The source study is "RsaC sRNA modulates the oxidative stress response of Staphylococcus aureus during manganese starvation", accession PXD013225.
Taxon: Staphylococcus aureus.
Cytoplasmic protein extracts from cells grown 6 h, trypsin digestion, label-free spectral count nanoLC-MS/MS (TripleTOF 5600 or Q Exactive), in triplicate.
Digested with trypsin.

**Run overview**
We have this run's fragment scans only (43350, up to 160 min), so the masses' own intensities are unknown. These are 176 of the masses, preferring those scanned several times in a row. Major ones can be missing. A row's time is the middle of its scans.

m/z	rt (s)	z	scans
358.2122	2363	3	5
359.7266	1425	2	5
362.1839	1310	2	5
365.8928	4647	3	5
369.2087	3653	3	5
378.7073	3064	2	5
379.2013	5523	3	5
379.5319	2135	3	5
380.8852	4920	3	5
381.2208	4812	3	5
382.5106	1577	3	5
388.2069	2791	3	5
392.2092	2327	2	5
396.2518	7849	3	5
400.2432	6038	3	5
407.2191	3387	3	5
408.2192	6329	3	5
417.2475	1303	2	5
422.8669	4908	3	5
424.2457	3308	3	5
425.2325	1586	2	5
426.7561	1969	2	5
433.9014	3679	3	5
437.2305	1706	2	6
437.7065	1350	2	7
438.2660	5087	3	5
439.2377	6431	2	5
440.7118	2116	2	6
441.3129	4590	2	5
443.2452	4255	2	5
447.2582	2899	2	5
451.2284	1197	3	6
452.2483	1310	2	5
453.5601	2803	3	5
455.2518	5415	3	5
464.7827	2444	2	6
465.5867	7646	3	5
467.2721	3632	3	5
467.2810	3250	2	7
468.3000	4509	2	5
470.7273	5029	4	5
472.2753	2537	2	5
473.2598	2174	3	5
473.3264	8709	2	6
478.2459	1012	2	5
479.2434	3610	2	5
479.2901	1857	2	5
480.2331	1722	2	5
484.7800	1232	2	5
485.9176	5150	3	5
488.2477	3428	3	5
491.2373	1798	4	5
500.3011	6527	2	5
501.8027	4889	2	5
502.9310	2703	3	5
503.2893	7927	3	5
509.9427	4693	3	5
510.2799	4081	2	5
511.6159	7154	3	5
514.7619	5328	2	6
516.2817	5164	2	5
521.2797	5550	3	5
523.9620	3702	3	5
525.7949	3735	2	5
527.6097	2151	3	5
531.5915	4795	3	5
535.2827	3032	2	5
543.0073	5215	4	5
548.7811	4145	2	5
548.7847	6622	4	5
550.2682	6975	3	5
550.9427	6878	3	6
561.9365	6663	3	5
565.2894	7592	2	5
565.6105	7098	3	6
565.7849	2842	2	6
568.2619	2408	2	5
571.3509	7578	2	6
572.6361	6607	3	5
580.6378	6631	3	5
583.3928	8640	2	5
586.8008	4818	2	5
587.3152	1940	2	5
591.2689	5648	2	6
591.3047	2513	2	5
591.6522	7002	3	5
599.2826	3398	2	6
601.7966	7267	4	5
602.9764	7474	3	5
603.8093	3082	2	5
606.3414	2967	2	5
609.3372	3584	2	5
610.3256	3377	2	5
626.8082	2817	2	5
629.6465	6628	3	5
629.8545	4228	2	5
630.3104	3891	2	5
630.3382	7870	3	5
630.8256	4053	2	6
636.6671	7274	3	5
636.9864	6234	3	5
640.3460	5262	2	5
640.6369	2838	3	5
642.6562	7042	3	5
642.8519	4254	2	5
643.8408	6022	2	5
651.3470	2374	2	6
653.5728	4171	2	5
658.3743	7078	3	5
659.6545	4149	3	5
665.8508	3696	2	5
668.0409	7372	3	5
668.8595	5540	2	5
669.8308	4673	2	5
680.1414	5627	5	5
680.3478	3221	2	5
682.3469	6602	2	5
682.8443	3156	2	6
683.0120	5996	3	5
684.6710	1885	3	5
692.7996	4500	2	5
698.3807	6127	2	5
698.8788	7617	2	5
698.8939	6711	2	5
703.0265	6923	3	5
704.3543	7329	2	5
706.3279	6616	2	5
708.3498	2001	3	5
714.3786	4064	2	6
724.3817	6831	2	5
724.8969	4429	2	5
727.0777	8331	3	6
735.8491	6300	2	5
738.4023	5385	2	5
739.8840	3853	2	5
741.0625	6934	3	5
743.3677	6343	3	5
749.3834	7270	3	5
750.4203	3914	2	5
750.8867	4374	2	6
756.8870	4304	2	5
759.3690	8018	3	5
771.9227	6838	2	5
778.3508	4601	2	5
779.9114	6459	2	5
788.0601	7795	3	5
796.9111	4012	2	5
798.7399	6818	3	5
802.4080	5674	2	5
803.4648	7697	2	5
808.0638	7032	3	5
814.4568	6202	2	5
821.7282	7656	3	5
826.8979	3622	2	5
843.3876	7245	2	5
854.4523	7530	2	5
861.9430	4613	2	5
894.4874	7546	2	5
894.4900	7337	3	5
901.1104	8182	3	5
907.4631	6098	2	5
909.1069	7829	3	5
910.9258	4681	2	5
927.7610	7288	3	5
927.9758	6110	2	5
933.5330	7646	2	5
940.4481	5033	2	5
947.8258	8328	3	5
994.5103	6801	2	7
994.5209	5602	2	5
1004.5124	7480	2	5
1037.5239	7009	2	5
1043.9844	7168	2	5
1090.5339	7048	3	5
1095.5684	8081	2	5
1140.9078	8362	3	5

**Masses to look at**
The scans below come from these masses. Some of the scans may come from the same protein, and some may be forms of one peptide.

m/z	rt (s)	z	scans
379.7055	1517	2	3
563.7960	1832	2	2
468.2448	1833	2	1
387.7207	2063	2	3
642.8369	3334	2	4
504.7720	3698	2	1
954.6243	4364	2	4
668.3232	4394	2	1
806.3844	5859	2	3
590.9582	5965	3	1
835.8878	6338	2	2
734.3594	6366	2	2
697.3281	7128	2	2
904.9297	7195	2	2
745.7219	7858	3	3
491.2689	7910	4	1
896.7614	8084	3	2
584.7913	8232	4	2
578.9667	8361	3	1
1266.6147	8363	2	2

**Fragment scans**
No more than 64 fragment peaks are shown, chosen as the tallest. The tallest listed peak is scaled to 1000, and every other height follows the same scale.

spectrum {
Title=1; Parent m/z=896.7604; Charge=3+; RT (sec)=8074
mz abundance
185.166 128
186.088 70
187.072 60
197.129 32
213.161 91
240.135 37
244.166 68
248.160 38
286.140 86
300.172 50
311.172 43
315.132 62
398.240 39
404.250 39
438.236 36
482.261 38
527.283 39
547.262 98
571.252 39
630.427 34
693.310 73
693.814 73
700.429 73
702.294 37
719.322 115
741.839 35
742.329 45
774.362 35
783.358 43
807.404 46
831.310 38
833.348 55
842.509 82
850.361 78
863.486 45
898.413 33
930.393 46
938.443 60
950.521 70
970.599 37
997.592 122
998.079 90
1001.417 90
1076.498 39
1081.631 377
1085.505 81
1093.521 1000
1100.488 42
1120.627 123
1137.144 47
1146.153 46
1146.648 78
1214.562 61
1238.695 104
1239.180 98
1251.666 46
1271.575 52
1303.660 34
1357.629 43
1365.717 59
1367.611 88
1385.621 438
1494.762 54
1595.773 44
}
Assignment: EGVVAVDHMFEGNPIPVNYNMMPK
Estimated confidence: confident
From: Dihydrolipoyl dehydrogenase (lpdA, A0AAW4Y4M0)
Matched peaks: y2 at 244.166; y6 at 783.358; y9 at 1093.521; y9(2+) at 547.262; y11 at 1303.660; b2 at 187.072; b3 at 286.140; b8 at 807.404; b9 at 938.443; b10 at 1085.505; b11 at 1214.562; b12 at 1271.575; b13 at 1385.621; b13(2+) at 693.310; b14(2+) at 741.839; b15 at 1595.773; y9-17 at 1076.498; b5-18 at 438.236; b13-18 at 1367.611; a13 at 1357.629; internal PV at 197.129; internal PVN at 311.172; internal PVNYNM at 719.322; b13(2+) M+1 at 693.814

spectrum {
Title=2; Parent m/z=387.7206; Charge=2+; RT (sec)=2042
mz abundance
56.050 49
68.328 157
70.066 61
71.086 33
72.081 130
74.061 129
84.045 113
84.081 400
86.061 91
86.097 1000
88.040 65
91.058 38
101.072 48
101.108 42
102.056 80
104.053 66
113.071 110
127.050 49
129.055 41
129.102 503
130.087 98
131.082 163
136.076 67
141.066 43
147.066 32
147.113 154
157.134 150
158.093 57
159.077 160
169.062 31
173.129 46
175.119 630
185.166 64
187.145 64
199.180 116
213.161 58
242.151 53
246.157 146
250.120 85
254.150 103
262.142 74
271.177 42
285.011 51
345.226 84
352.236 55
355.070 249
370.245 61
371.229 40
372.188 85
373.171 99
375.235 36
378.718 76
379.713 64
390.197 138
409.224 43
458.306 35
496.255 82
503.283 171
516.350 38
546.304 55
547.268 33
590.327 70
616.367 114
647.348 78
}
Assignment: GTLIQDK
Estimated confidence: confident
From: Protein DltD (dltD, A0A6G4N437)
Matched peaks: y1 at 147.113; y2 at 262.142; y3 at 390.197; y4 at 503.283; y5 at 616.367; b2 at 159.077; y1-18 at 129.102; y1-17 at 130.087; y3-18 at 372.188; y3-17 at 373.171; b2-18 at 141.066; b3-18 at 254.150; a2 at 131.082; precursor-18(2+) at 378.718; imm(T) at 74.061; imm(Q-17) at 84.045; imm(K-17) at 84.081; imm(L/I) at 86.097; imm(D) at 88.040; imm(Q) at 101.072; imm(K) at 101.108

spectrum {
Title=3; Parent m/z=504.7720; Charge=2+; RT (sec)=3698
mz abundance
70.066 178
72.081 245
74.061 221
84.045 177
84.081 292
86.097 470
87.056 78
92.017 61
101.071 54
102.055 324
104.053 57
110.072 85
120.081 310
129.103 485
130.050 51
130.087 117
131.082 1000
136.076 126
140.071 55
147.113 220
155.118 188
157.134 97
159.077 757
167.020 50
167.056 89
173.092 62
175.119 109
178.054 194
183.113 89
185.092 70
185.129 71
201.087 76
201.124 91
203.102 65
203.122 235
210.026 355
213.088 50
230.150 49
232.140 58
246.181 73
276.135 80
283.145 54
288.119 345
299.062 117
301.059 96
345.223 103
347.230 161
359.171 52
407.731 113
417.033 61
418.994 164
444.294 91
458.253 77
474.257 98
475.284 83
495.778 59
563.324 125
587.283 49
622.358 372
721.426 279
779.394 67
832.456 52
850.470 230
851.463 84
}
Assignment: SAEVFQTVK
Estimated confidence: confident
From: Dihydrolipoyl dehydrogenase (lpdA, A0AAW4Y4M0)
Matched peaks: y1 at 147.113; y2 at 246.181; y3 at 347.230; y4 at 475.284; y5 at 622.358; y6 at 721.426; y7 at 850.470; b2 at 159.077; b3 at 288.119; y1-18 at 129.103; y1-17 at 130.087; y7-18 at 832.456; a2 at 131.082; internal AE-28 at 173.092; internal TV-18 at 183.113; internal AE at 201.087; internal TV at 201.124; internal FQ at 276.135; imm(V) at 72.081; imm(T) at 74.061; imm(E-18) at 84.045; imm(K-17) at 84.081; imm(Q) at 101.071; imm(E) at 102.055; imm(F) at 120.081

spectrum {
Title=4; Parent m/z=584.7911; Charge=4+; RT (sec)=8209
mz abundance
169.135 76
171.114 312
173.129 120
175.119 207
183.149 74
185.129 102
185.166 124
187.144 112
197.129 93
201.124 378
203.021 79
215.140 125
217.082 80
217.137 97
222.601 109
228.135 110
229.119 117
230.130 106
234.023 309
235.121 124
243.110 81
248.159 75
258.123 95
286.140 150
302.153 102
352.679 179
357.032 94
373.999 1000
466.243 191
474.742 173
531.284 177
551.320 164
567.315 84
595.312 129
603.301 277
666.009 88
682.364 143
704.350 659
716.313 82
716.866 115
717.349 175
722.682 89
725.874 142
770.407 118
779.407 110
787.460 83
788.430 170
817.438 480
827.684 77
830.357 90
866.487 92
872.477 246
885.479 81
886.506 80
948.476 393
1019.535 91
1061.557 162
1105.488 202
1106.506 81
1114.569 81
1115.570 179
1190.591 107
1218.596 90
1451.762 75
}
Assignment: GINQMRGENFGALMITHYQR
Estimated confidence: confident
From: ABC superfamily ATP binding cassette transporter, ABC protein (sufC, A0A0D1IDK8)
Matched peaks: y1 at 175.119; y3 at 466.243; y4 at 603.301; y4(2+) at 302.153; y5 at 704.350; y5(2+) at 352.679; y6 at 817.438; y7 at 948.476; y7(2+) at 474.742; y8 at 1061.557; y8(2+) at 531.284; y10(2+) at 595.312; y12(2+) at 725.874; y18(3+) at 722.682; b2 at 171.114; y9-17 at 1115.570; y12-18(2+) at 716.866; y12-17(2+) at 717.349; internal AL at 185.129; internal IT-28 at 187.144; internal IT-18 at 197.129; internal IT at 215.140; internal IN at 228.135; internal NQ at 243.110

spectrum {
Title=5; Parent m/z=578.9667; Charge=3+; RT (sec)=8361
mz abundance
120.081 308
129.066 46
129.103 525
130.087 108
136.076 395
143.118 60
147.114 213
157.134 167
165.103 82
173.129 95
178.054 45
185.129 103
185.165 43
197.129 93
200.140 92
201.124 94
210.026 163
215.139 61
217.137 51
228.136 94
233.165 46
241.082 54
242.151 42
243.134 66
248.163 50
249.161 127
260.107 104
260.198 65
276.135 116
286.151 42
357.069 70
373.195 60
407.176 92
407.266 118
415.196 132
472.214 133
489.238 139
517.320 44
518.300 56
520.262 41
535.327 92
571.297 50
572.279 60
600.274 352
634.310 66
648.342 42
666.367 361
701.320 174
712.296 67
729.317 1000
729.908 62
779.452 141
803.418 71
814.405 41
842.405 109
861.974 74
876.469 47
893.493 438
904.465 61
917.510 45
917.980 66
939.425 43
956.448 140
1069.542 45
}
Assignment: REEGQEINLMQFIK
Estimated confidence: confident
From: ABC superfamily ATP binding cassette transporter, ABC protein (sufC, A0A0D1IDK8)
Matched peaks: y1 at 147.114; y2 at 260.198; y3 at 407.266; y4 at 535.327; y5 at 666.367; y6 at 779.452; y7 at 893.493; b2 at 286.151; b3 at 415.196; b4 at 472.214; b5 at 600.274; b6 at 729.317; b7 at 842.405; b8 at 956.448; b9 at 1069.542; y1-18 at 129.103; y1-17 at 130.087; y4-17 at 518.300; y7-17 at 876.469; b6-17 at 712.296; b8-17 at 939.425; a5 at 572.279; a6 at 701.320; a7 at 814.405; internal IN-28 at 200.140; internal EI-28 at 215.139; internal IN at 228.136; internal EI at 243.134; internal MQ at 260.107; internal QF at 276.135; internal LMQ at 373.195; internal MQF at 407.176; internal LMQF at 520.262; imm(F) at 120.081

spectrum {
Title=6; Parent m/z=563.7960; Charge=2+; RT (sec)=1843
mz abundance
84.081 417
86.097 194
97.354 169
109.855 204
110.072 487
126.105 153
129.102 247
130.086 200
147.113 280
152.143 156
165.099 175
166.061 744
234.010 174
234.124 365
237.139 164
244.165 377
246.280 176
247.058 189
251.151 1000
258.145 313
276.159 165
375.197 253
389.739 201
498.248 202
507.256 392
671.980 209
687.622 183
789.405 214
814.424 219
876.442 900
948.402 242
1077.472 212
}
Assignment: IHSTVVDNGGK
Estimated confidence: confident
From: Protein DltD (dltD, A0A6G4N437)
Matched peaks: y1 at 147.113; y4 at 375.197; y8 at 789.405; y9 at 876.442; y10(2+) at 507.256; b2 at 251.151; y1-18 at 129.102; y1-17 at 130.086; y10-18(2+) at 498.248; imm(K-17) at 84.081; imm(L/I) at 86.097; imm(H) at 110.072

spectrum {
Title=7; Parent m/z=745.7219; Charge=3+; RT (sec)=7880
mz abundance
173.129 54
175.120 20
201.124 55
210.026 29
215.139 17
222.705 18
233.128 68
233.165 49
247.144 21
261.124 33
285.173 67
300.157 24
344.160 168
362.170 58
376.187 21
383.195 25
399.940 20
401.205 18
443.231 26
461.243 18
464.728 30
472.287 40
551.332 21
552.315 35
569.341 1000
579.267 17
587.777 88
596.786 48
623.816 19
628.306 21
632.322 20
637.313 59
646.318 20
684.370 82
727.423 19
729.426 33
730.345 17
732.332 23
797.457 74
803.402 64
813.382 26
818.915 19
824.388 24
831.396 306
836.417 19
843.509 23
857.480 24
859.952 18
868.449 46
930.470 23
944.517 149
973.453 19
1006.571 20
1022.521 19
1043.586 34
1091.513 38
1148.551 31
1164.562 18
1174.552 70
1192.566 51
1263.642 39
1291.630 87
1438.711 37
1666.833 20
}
Assignment: TTDNRGSVPYTVFIDPPLSR
Estimated confidence: confident
From: FAD-containing oxidoreductase (merA_1, A0A2I7Y7Y9)
Matched peaks: y1 at 175.120; y4 at 472.287; y5 at 569.341; y5(2+) at 285.173; y6 at 684.370; y7 at 797.457; y8 at 944.517; y9 at 1043.586; b7 at 732.332; b8 at 831.396; b9(2+) at 464.728; b10 at 1091.513; b11 at 1192.566; b11(2+) at 596.786; b12 at 1291.630; b12(2+) at 646.318; b13 at 1438.711; b15 at 1666.833; y5-18 at 551.332; y5-17 at 552.315; b8-18 at 813.382; b11-18 at 1174.552; b11-18(2+) at 587.777; b12-18(2+) at 637.313; b19-17(2+) at 1022.521; a8 at 803.402; a11 at 1164.562; a12 at 1263.642; internal TV-28 at 173.129; internal TV at 201.124; internal PY-28 at 233.128; internal VF at 247.144; internal PY at 261.124; internal PYT-18 at 344.160; internal PYT at 362.170; internal FID at 376.187; internal VPYT at 461.243

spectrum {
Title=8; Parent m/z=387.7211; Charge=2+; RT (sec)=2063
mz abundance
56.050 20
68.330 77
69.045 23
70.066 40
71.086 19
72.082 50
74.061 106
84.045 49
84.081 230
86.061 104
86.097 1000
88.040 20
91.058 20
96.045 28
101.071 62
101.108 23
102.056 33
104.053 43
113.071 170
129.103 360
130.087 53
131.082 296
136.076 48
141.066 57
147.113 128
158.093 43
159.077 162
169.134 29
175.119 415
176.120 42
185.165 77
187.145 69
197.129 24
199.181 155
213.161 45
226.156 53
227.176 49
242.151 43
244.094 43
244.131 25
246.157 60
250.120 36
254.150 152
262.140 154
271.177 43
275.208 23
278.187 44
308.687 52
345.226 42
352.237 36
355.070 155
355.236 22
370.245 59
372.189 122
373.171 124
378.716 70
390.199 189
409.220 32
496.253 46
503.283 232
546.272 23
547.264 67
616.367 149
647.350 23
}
Same precursor as scan 2 and at about the same time. Shared peaks include scan 2's b2, y1, y2, y3, y4 and y5.
Assignment: GTLIQDK
Estimated confidence: confident
From: Protein DltD (dltD, A0A6G4N437)
Matched peaks: y1 at 147.113; y2 at 262.140; y3 at 390.199; y4 at 503.283; y5 at 616.367; y5(2+) at 308.687; b2 at 159.077; y1-18 at 129.103; y1-17 at 130.087; y2-18 at 244.131; y3-18 at 372.189; y3-17 at 373.171; b2-18 at 141.066; b3-18 at 254.150; a2 at 131.082; precursor-18(2+) at 378.716; internal LI-28 at 199.181; internal LI at 227.176; internal IQ at 242.151; internal QD at 244.094; internal LIQ at 355.236; imm(T) at 74.061; imm(Q-17) at 84.045; imm(K-17) at 84.081; imm(L/I) at 86.097; imm(D) at 88.040; imm(Q) at 101.071; imm(K) at 101.108

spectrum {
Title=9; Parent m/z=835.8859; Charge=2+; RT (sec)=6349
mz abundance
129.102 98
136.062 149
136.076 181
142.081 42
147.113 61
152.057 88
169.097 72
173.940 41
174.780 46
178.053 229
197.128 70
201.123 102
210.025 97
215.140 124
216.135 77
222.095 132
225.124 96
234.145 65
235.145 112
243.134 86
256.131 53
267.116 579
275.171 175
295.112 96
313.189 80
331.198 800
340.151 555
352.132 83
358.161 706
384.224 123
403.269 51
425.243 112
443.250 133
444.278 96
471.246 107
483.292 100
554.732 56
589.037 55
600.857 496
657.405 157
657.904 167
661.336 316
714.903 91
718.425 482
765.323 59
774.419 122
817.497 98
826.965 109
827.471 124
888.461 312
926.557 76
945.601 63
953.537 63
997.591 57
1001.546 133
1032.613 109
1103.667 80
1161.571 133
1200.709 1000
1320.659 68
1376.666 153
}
Assignment: MYGGTC(+57.02)INIGC(+57.02)IPSK
Estimated confidence: confident
From: FAD-containing oxidoreductase (merA_1, A0A2I7Y7Y9)
Matched peaks: y1 at 147.113; y2 at 234.145; y3 at 331.198; y4 at 444.278; y6 at 661.336; y7 at 774.419; y8 at 888.461; y9 at 1001.546; y10 at 1161.571; y13 at 1376.666; b2 at 295.112; b3 at 352.132; y1-18 at 129.102; y2-18 at 216.135; y3-18 at 313.189; a2 at 267.116; imm(Y) at 136.076
Probably co-isolated: EIDIPASKVPAFKAGK (2+), giving b2 at 243.134; y3 at 275.171; b3 at 358.161; y4 at 403.269; b4 at 471.246; y7 at 718.425; y8 at 817.497; b9 at 953.537; y10 at 1032.613; y12 at 1200.709

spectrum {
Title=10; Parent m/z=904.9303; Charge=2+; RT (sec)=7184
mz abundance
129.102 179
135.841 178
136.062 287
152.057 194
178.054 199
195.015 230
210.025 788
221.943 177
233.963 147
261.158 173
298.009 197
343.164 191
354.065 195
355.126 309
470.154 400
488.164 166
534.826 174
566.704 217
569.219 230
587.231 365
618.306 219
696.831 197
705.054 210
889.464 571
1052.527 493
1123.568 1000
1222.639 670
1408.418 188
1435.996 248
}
Assignment: EDQDVVAYGITDLENK
Estimated confidence: probable
From: FAD-containing oxidoreductase (merA_1, A0A2I7Y7Y9)
Matched peaks: y2 at 261.158; y5 at 618.306; y8 at 889.464; y9 at 1052.527; y10 at 1123.568; y11 at 1222.639; b4 at 488.164; b5 at 587.231; y1-18 at 129.102; b3-18 at 355.126; b4-18 at 470.154; b5-18 at 569.219; internal QDV at 343.164

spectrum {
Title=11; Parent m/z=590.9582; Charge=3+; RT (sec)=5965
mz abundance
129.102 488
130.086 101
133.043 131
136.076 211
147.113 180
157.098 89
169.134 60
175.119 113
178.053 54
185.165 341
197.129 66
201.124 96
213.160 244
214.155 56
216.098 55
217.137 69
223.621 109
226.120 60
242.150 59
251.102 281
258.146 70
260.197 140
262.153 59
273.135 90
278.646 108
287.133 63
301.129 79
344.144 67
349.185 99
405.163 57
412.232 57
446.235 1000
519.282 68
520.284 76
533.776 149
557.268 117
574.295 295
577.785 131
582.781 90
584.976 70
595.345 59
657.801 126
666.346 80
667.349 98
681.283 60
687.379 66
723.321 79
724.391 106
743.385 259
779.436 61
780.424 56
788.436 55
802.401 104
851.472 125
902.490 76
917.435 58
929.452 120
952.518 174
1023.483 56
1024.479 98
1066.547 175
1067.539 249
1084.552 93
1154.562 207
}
Assignment: VILMC(+57.02)PQGEPFSHQK
Estimated confidence: confident
From: tRNA (guanine-N(1)-)-methyltransferase (trmD, P66970)
Matched peaks: y1 at 147.113; y3 at 412.232; y6 at 743.385; y8 at 929.452; y10 at 1154.562; y10(2+) at 577.785; y11(2+) at 657.801; y12(2+) at 723.321; b2 at 213.160; y1-18 at 129.102; y1-17 at 130.086; y2-17 at 258.146; a2 at 185.165; internal LMC(+57.02) at 405.163; imm(C(cam)) at 133.043
Probably co-isolated: QLEKIELDDIQPSSR (3+), giving y1 at 175.119; b2 at 242.150; y2 at 262.153; y3 at 349.185; y4 at 446.235; y5 at 574.295; y6 at 687.379; y8 at 917.435; b9 at 1084.552

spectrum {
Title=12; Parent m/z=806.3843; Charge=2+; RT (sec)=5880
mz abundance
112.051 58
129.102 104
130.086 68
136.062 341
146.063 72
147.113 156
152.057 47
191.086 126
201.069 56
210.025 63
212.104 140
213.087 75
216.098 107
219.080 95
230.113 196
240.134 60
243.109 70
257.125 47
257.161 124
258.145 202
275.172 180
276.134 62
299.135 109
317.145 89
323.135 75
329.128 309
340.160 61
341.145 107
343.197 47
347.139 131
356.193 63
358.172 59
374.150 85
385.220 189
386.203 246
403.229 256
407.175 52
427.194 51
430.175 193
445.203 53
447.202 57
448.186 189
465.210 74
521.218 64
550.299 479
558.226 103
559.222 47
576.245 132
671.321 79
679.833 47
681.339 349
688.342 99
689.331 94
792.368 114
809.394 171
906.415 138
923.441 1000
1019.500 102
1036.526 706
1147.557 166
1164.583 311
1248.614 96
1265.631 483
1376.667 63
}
Assignment: MSQTQINQMFQQK
Estimated confidence: confident
From: Protein DltD (dltD, A0A6G4N437)
Matched peaks: y1 at 147.113; y2 at 275.172; y3 at 403.229; y4 at 550.299; y5 at 681.339; y6 at 809.394; y7 at 923.441; y8 at 1036.526; y9 at 1164.583; y10 at 1265.631; b2 at 219.080; b3 at 347.139; b4 at 448.186; b5 at 576.245; b6 at 689.331; y1-18 at 129.102; y1-17 at 130.086; y2-18 at 257.161; y2-17 at 258.145; y3-18 at 385.220; y3-17 at 386.203; y6-17 at 792.368; y7-17 at 906.415; y8-17 at 1019.500; y9-17 at 1147.557; y10-17 at 1248.614; y11-17 at 1376.667; y11-18(2+) at 688.342; b2-18 at 201.069; b3-18 at 329.128; b4-18 at 430.175; b5-17 at 559.222; b6-18 at 671.321; a2 at 191.086; internal QT-18 at 212.104; internal SQ at 216.098; internal QT at 230.113; internal NQ at 243.109; internal QQ at 257.125; internal FQ at 276.134; internal SQT-18 at 299.135; internal SQT at 317.145; internal QTQ-18 at 340.160; internal TQI at 343.197; internal QIN at 356.193; internal QTQ at 358.172; internal NQM at 374.150; internal QMF at 407.175; internal SQTQ at 445.203; internal NQMF at 521.218

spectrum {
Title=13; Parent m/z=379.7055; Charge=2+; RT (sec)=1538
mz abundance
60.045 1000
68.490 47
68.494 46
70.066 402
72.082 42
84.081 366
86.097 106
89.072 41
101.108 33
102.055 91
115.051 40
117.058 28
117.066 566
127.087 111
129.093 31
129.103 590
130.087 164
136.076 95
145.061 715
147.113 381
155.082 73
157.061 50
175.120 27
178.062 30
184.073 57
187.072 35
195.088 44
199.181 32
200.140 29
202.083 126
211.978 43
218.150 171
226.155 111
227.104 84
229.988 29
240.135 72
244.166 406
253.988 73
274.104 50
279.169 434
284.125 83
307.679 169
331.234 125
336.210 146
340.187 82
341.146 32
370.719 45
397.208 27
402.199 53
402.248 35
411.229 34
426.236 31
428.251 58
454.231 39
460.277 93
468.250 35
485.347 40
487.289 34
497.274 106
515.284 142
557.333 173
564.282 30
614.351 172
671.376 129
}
Assignment: SGGPELAK
Estimated confidence: confident
From: ABC superfamily ATP binding cassette transporter, ABC protein (sufC, A0A0D1IDK8)
Matched peaks: y1 at 147.113; y2 at 218.150; y3 at 331.234; y4 at 460.277; y5 at 557.333; y5(2+) at 279.169; y6 at 614.351; y6(2+) at 307.679; y7 at 671.376; b2 at 145.061; b3 at 202.083; y1-18 at 129.103; y1-17 at 130.087; y2-18 at 200.140; b3-18 at 184.073; a1 at 60.045; a2 at 117.066; internal GG at 115.051; internal GP-28 at 127.087; internal GP at 155.082; internal PE at 227.104; internal GPE at 284.125; internal PEL at 340.187; internal GGPE at 341.146; internal GPEL at 397.208; imm(P) at 70.066; imm(K-17) at 84.081; imm(L/I) at 86.097; imm(K) at 101.108; imm(E) at 102.055
Probably co-isolated: SGEKIPK (2+), giving y2 at 244.166; b3 at 274.104; b4 at 402.199; y4 at 485.347; b5 at 515.284

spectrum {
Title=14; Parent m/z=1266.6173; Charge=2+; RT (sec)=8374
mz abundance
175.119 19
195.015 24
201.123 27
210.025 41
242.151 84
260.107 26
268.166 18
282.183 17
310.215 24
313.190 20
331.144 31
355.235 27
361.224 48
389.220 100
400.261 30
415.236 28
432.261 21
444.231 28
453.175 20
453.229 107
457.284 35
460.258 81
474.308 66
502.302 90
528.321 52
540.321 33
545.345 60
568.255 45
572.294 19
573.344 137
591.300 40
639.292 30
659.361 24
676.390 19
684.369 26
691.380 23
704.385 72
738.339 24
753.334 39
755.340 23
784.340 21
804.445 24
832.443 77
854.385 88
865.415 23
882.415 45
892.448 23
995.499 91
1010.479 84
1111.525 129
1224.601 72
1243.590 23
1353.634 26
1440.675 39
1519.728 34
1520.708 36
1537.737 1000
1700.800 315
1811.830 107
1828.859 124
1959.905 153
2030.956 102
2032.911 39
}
Assignment: AGLFLAMQYPSEITGVTNADFMR
Estimated confidence: confident
From: ABC superfamily ATP binding cassette transporter, ABC protein (sufC, A0A0D1IDK8)
Matched peaks: y1 at 175.119; y3 at 453.229; y4 at 568.255; y5 at 639.292; y6 at 753.334; y7 at 854.385; y9 at 1010.479; y10 at 1111.525; y11 at 1224.601; y12 at 1353.634; y13 at 1440.675; y14 at 1537.737; y15 at 1700.800; y16 at 1828.859; y17 at 1959.905; y18 at 2030.956; b3 at 242.151; b4 at 389.220; b5 at 502.302; b6 at 573.344; b7 at 704.385; b8 at 832.443; b9 at 995.499; y14-18 at 1519.728; y14-17 at 1520.708; y16-17 at 1811.830; a4 at 361.224; a5 at 474.308; a6 at 545.345; a7 at 676.390; a8 at 804.445; internal VT at 201.123; internal MQ at 260.107; internal AMQ at 331.144; internal LAMQ at 444.231

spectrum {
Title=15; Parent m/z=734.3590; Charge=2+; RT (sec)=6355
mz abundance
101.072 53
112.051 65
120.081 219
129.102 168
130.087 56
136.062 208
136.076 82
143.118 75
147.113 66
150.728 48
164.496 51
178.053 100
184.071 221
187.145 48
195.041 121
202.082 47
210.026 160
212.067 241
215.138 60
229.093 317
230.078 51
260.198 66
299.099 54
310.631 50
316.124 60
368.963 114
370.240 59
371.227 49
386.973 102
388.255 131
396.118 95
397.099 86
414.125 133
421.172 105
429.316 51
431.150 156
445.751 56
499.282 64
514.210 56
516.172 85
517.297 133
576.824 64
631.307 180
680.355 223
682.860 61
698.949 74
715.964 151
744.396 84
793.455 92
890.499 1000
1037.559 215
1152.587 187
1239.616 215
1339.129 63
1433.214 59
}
Assignment: NNSDFPIYEQIK
Estimated confidence: confident
From: GntR family transcriptional regulator (gabR_2, A0A8G2I3A0)
Matched peaks: y1 at 147.113; y2 at 260.198; y3 at 388.255; y4 at 517.297; y5 at 680.355; y6 at 793.455; y7 at 890.499; y7(2+) at 445.751; y8 at 1037.559; y9 at 1152.587; y10 at 1239.616; b2 at 229.093; b3 at 316.124; b4 at 431.150; y1-18 at 129.102; y1-17 at 130.087; y3-17 at 371.227; y4-18 at 499.282; b2-17 at 212.067; b3-17 at 299.099; b4-17 at 414.125; internal NS-18 at 184.071; internal NS at 202.082; internal YEQ at 421.172; internal PIYEQ at 631.307; internal PIYEQI at 744.396; imm(Q) at 101.072; imm(F) at 120.081; imm(Y) at 136.076

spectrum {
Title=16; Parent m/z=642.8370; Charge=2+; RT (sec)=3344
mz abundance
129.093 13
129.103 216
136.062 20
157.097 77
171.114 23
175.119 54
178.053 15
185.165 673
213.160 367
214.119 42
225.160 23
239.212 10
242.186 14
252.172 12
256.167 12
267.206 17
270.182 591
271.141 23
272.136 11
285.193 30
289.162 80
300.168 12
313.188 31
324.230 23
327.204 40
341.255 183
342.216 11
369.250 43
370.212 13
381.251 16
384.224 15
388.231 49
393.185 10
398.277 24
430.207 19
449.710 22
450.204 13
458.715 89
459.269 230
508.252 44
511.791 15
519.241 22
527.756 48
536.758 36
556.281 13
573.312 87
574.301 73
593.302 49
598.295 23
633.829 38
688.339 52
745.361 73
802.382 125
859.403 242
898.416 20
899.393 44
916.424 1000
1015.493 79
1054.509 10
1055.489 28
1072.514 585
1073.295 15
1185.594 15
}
Assignment: no peptide assigned

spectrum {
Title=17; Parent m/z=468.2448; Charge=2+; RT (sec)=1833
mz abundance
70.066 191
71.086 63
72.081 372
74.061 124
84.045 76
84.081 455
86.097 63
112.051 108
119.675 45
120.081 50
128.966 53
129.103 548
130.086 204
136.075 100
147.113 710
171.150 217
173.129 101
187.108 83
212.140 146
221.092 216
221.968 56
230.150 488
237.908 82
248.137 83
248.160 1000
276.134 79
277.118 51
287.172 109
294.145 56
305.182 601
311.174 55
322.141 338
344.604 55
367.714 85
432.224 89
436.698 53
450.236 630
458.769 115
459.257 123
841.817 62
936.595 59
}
Assignment: unassigned

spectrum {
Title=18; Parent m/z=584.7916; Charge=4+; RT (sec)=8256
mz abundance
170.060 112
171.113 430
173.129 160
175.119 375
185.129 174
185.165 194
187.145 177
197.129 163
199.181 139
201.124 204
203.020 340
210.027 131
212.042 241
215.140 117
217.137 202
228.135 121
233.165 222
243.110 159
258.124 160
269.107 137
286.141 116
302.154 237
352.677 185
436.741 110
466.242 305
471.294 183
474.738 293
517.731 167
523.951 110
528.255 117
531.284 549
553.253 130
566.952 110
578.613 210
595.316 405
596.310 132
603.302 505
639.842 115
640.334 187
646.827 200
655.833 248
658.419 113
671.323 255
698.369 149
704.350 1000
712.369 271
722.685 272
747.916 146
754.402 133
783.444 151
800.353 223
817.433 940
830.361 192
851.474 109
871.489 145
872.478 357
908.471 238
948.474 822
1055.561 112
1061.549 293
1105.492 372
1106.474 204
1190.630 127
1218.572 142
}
Same precursor as scan 4. Recurring here: that scan's y5(2+), y6, y7, y7(2+), y8, y8(2+), y10(2+) and y18(3+).
Assignment: GINQMRGENFGALMITHYQR
Estimated confidence: probable
From: ABC superfamily ATP binding cassette transporter, ABC protein (sufC, A0A0D1IDK8)
Matched peaks: y1 at 175.119; y3 at 466.242; y4 at 603.302; y4(2+) at 302.154; y5 at 704.350; y5(2+) at 352.677; y6 at 817.433; y7 at 948.474; y7(2+) at 474.738; y8 at 1061.549; y8(2+) at 531.284; y10(2+) at 595.316; y18(3+) at 722.685; b2 at 171.113; internal AL at 185.129; internal IT-28 at 187.145; internal IT-18 at 197.129; internal IT at 215.140; internal IN at 228.135; internal NQ at 243.110

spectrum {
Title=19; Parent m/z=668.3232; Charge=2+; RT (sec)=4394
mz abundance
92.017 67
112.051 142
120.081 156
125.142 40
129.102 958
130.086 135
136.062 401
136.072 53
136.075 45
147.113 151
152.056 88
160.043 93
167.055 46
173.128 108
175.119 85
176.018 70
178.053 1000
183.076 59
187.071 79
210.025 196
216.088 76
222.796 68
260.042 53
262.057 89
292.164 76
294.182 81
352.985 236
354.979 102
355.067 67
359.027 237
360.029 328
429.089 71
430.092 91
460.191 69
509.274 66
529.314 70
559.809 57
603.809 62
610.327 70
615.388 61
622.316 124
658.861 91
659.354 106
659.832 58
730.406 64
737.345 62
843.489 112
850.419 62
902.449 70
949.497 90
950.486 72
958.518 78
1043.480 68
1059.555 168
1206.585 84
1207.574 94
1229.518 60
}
Assignment: EAGEVIDPYGGTK
Estimated confidence: probable
From: Low molecular weight protein-tyrosine-phosphatase PtpB (ptpB, P0C5D3)
Matched peaks: y1 at 147.113; y6 at 622.316; y7 at 737.345; y8 at 850.419; y9 at 949.497; y12 at 1206.585; y12(2+) at 603.809; y1-18 at 129.102; y1-17 at 130.086; b2-18 at 183.076; imm(Y) at 136.075

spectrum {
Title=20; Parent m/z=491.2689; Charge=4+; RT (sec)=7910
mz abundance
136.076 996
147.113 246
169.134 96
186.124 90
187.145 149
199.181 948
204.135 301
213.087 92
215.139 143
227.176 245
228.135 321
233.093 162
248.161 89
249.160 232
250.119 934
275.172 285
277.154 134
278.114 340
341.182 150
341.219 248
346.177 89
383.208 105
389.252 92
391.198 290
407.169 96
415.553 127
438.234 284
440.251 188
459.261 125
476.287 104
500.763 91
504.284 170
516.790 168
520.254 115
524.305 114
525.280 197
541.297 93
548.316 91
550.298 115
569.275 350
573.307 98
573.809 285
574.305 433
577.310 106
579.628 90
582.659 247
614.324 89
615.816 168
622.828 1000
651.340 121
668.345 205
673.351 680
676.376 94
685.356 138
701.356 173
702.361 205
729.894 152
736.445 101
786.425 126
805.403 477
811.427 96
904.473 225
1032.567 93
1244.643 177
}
Assignment: LLNYITPDKVHVMYAGK
Estimated confidence: confident
From: ABC superfamily ATP binding cassette transporter, ABC protein (sufC, A0A0D1IDK8)
Matched peaks: y1 at 147.113; y2 at 204.135; y3 at 275.172; y4 at 438.234; y5 at 569.275; y6 at 668.345; y7 at 805.403; y8 at 904.473; y9 at 1032.567; y9(2+) at 516.790; y10(2+) at 574.305; y11 at 1244.643; y11(2+) at 622.828; y11(3+) at 415.553; y12(2+) at 673.351; y13(2+) at 729.894; y14(2+) at 811.427; b2 at 227.176; b3 at 341.219; b4 at 504.284; y2-18 at 186.124; a2 at 199.181; a4 at 476.287; internal IT-28 at 187.145; internal PD at 213.087; internal IT at 215.139; internal LN at 228.135; internal YI-28 at 249.160; internal NY-28 at 250.119; internal YI at 277.154; internal NY at 278.114; internal PDK at 341.182; internal LNY at 391.198; internal PDKV at 440.251; internal PDKVH at 577.310; internal PDKVHV at 676.376; imm(Y) at 136.076

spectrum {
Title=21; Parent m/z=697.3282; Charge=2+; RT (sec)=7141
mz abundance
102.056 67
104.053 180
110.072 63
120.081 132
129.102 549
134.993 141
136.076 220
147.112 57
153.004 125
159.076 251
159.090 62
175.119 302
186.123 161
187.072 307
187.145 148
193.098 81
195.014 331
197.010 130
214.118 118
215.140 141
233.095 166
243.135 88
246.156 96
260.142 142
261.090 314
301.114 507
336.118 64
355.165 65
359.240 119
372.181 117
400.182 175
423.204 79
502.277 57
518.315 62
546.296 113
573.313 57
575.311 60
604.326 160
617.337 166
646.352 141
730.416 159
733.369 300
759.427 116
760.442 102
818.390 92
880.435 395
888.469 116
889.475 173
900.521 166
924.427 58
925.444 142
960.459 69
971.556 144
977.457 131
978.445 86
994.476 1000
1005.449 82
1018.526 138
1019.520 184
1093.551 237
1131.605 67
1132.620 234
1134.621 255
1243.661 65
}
Assignment: DANVNFENMLAR
Estimated confidence: confident
From: Dihydrolipoyl dehydrogenase (lpdA, A0AAW4Y4M0)
Matched peaks: y1 at 175.119; y2 at 246.156; y3 at 359.240; y5 at 604.326; y6 at 733.369; y7 at 880.435; y8 at 994.476; y9 at 1093.551; b2 at 187.072; b3 at 301.114; b4 at 400.182; y8-17 at 977.457; a2 at 159.076; imm(E) at 102.056; imm(M) at 104.053; imm(F) at 120.081

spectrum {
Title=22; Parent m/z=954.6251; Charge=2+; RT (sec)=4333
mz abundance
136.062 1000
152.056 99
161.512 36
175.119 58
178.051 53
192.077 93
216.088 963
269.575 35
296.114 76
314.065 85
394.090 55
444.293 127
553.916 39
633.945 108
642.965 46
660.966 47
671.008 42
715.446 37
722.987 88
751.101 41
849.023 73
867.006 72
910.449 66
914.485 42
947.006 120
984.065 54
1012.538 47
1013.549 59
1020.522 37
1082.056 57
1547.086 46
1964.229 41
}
Assignment: not identified

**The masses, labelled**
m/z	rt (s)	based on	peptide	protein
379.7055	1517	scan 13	SGGPELAK	sufC
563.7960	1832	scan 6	IHSTVVDNGGK	dltD
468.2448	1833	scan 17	not assigned	-
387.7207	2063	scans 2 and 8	GTLIQDK	dltD
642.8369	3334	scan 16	not assigned	-
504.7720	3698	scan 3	SAEVFQTVK	lpdA
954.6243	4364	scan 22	not assigned	-
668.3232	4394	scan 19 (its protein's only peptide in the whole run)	EAGEVIDPYGGTK	ptpB (rests on one peptide)
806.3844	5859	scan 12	MSQTQINQMFQQK	dltD
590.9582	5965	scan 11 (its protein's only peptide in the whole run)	VILMC(+57.02)PQGEPFSHQK	trmD (rests on one peptide)
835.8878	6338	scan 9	MYGGTC(+57.02)INIGC(+57.02)IPSK	FAD-containing oxidoreductase (A0A2I7Y7Y9)
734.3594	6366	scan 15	NNSDFPIYEQIK	GntR family transcriptional regulator (A0A8G2I3A0)
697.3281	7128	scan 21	DANVNFENMLAR	lpdA
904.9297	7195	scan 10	EDQDVVAYGITDLENK	FAD-containing oxidoreductase (A0A2I7Y7Y9)
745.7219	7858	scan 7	TTDNRGSVPYTVFIDPPLSR	FAD-containing oxidoreductase (A0A2I7Y7Y9)
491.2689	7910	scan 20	LLNYITPDKVHVMYAGK	sufC
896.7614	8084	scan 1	EGVVAVDHMFEGNPIPVNYNMMPK	lpdA
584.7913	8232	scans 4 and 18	GINQMRGENFGALMITHYQR	sufC
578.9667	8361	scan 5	REEGQEINLMQFIK	sufC
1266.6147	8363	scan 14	AGLFLAMQYPSEITGVTNADFMR	sufC

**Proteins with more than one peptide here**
- Scans 1, 3 and 21: 3 peptides of Dihydrolipoyl dehydrogenase (lpdA, A0AAW4Y4M0). These scans cover residues 57-65, 76-87 and 331-354 of its 473 residues.
- Scans 2, 6, 8 and 12: 3 peptides of Protein DltD (dltD, A0A6G4N437). These scans cover residues 50-56, 145-157 and 332-342 of its 391 residues.
- Scans 4, 5, 13, 14, 18 and 20: 5 peptides of ABC superfamily ATP binding cassette transporter, ABC protein (sufC, A0A0D1IDK8). These scans cover residues 81-103, 110-123, 188-224 and 228-235 of its 253 residues.
- Scans 7, 9 and 10: 3 peptides of FAD-containing oxidoreductase (merA_1, A0A2I7Y7Y9). These scans cover residues 38-52, 199-214 and 322-341 of its 440 residues.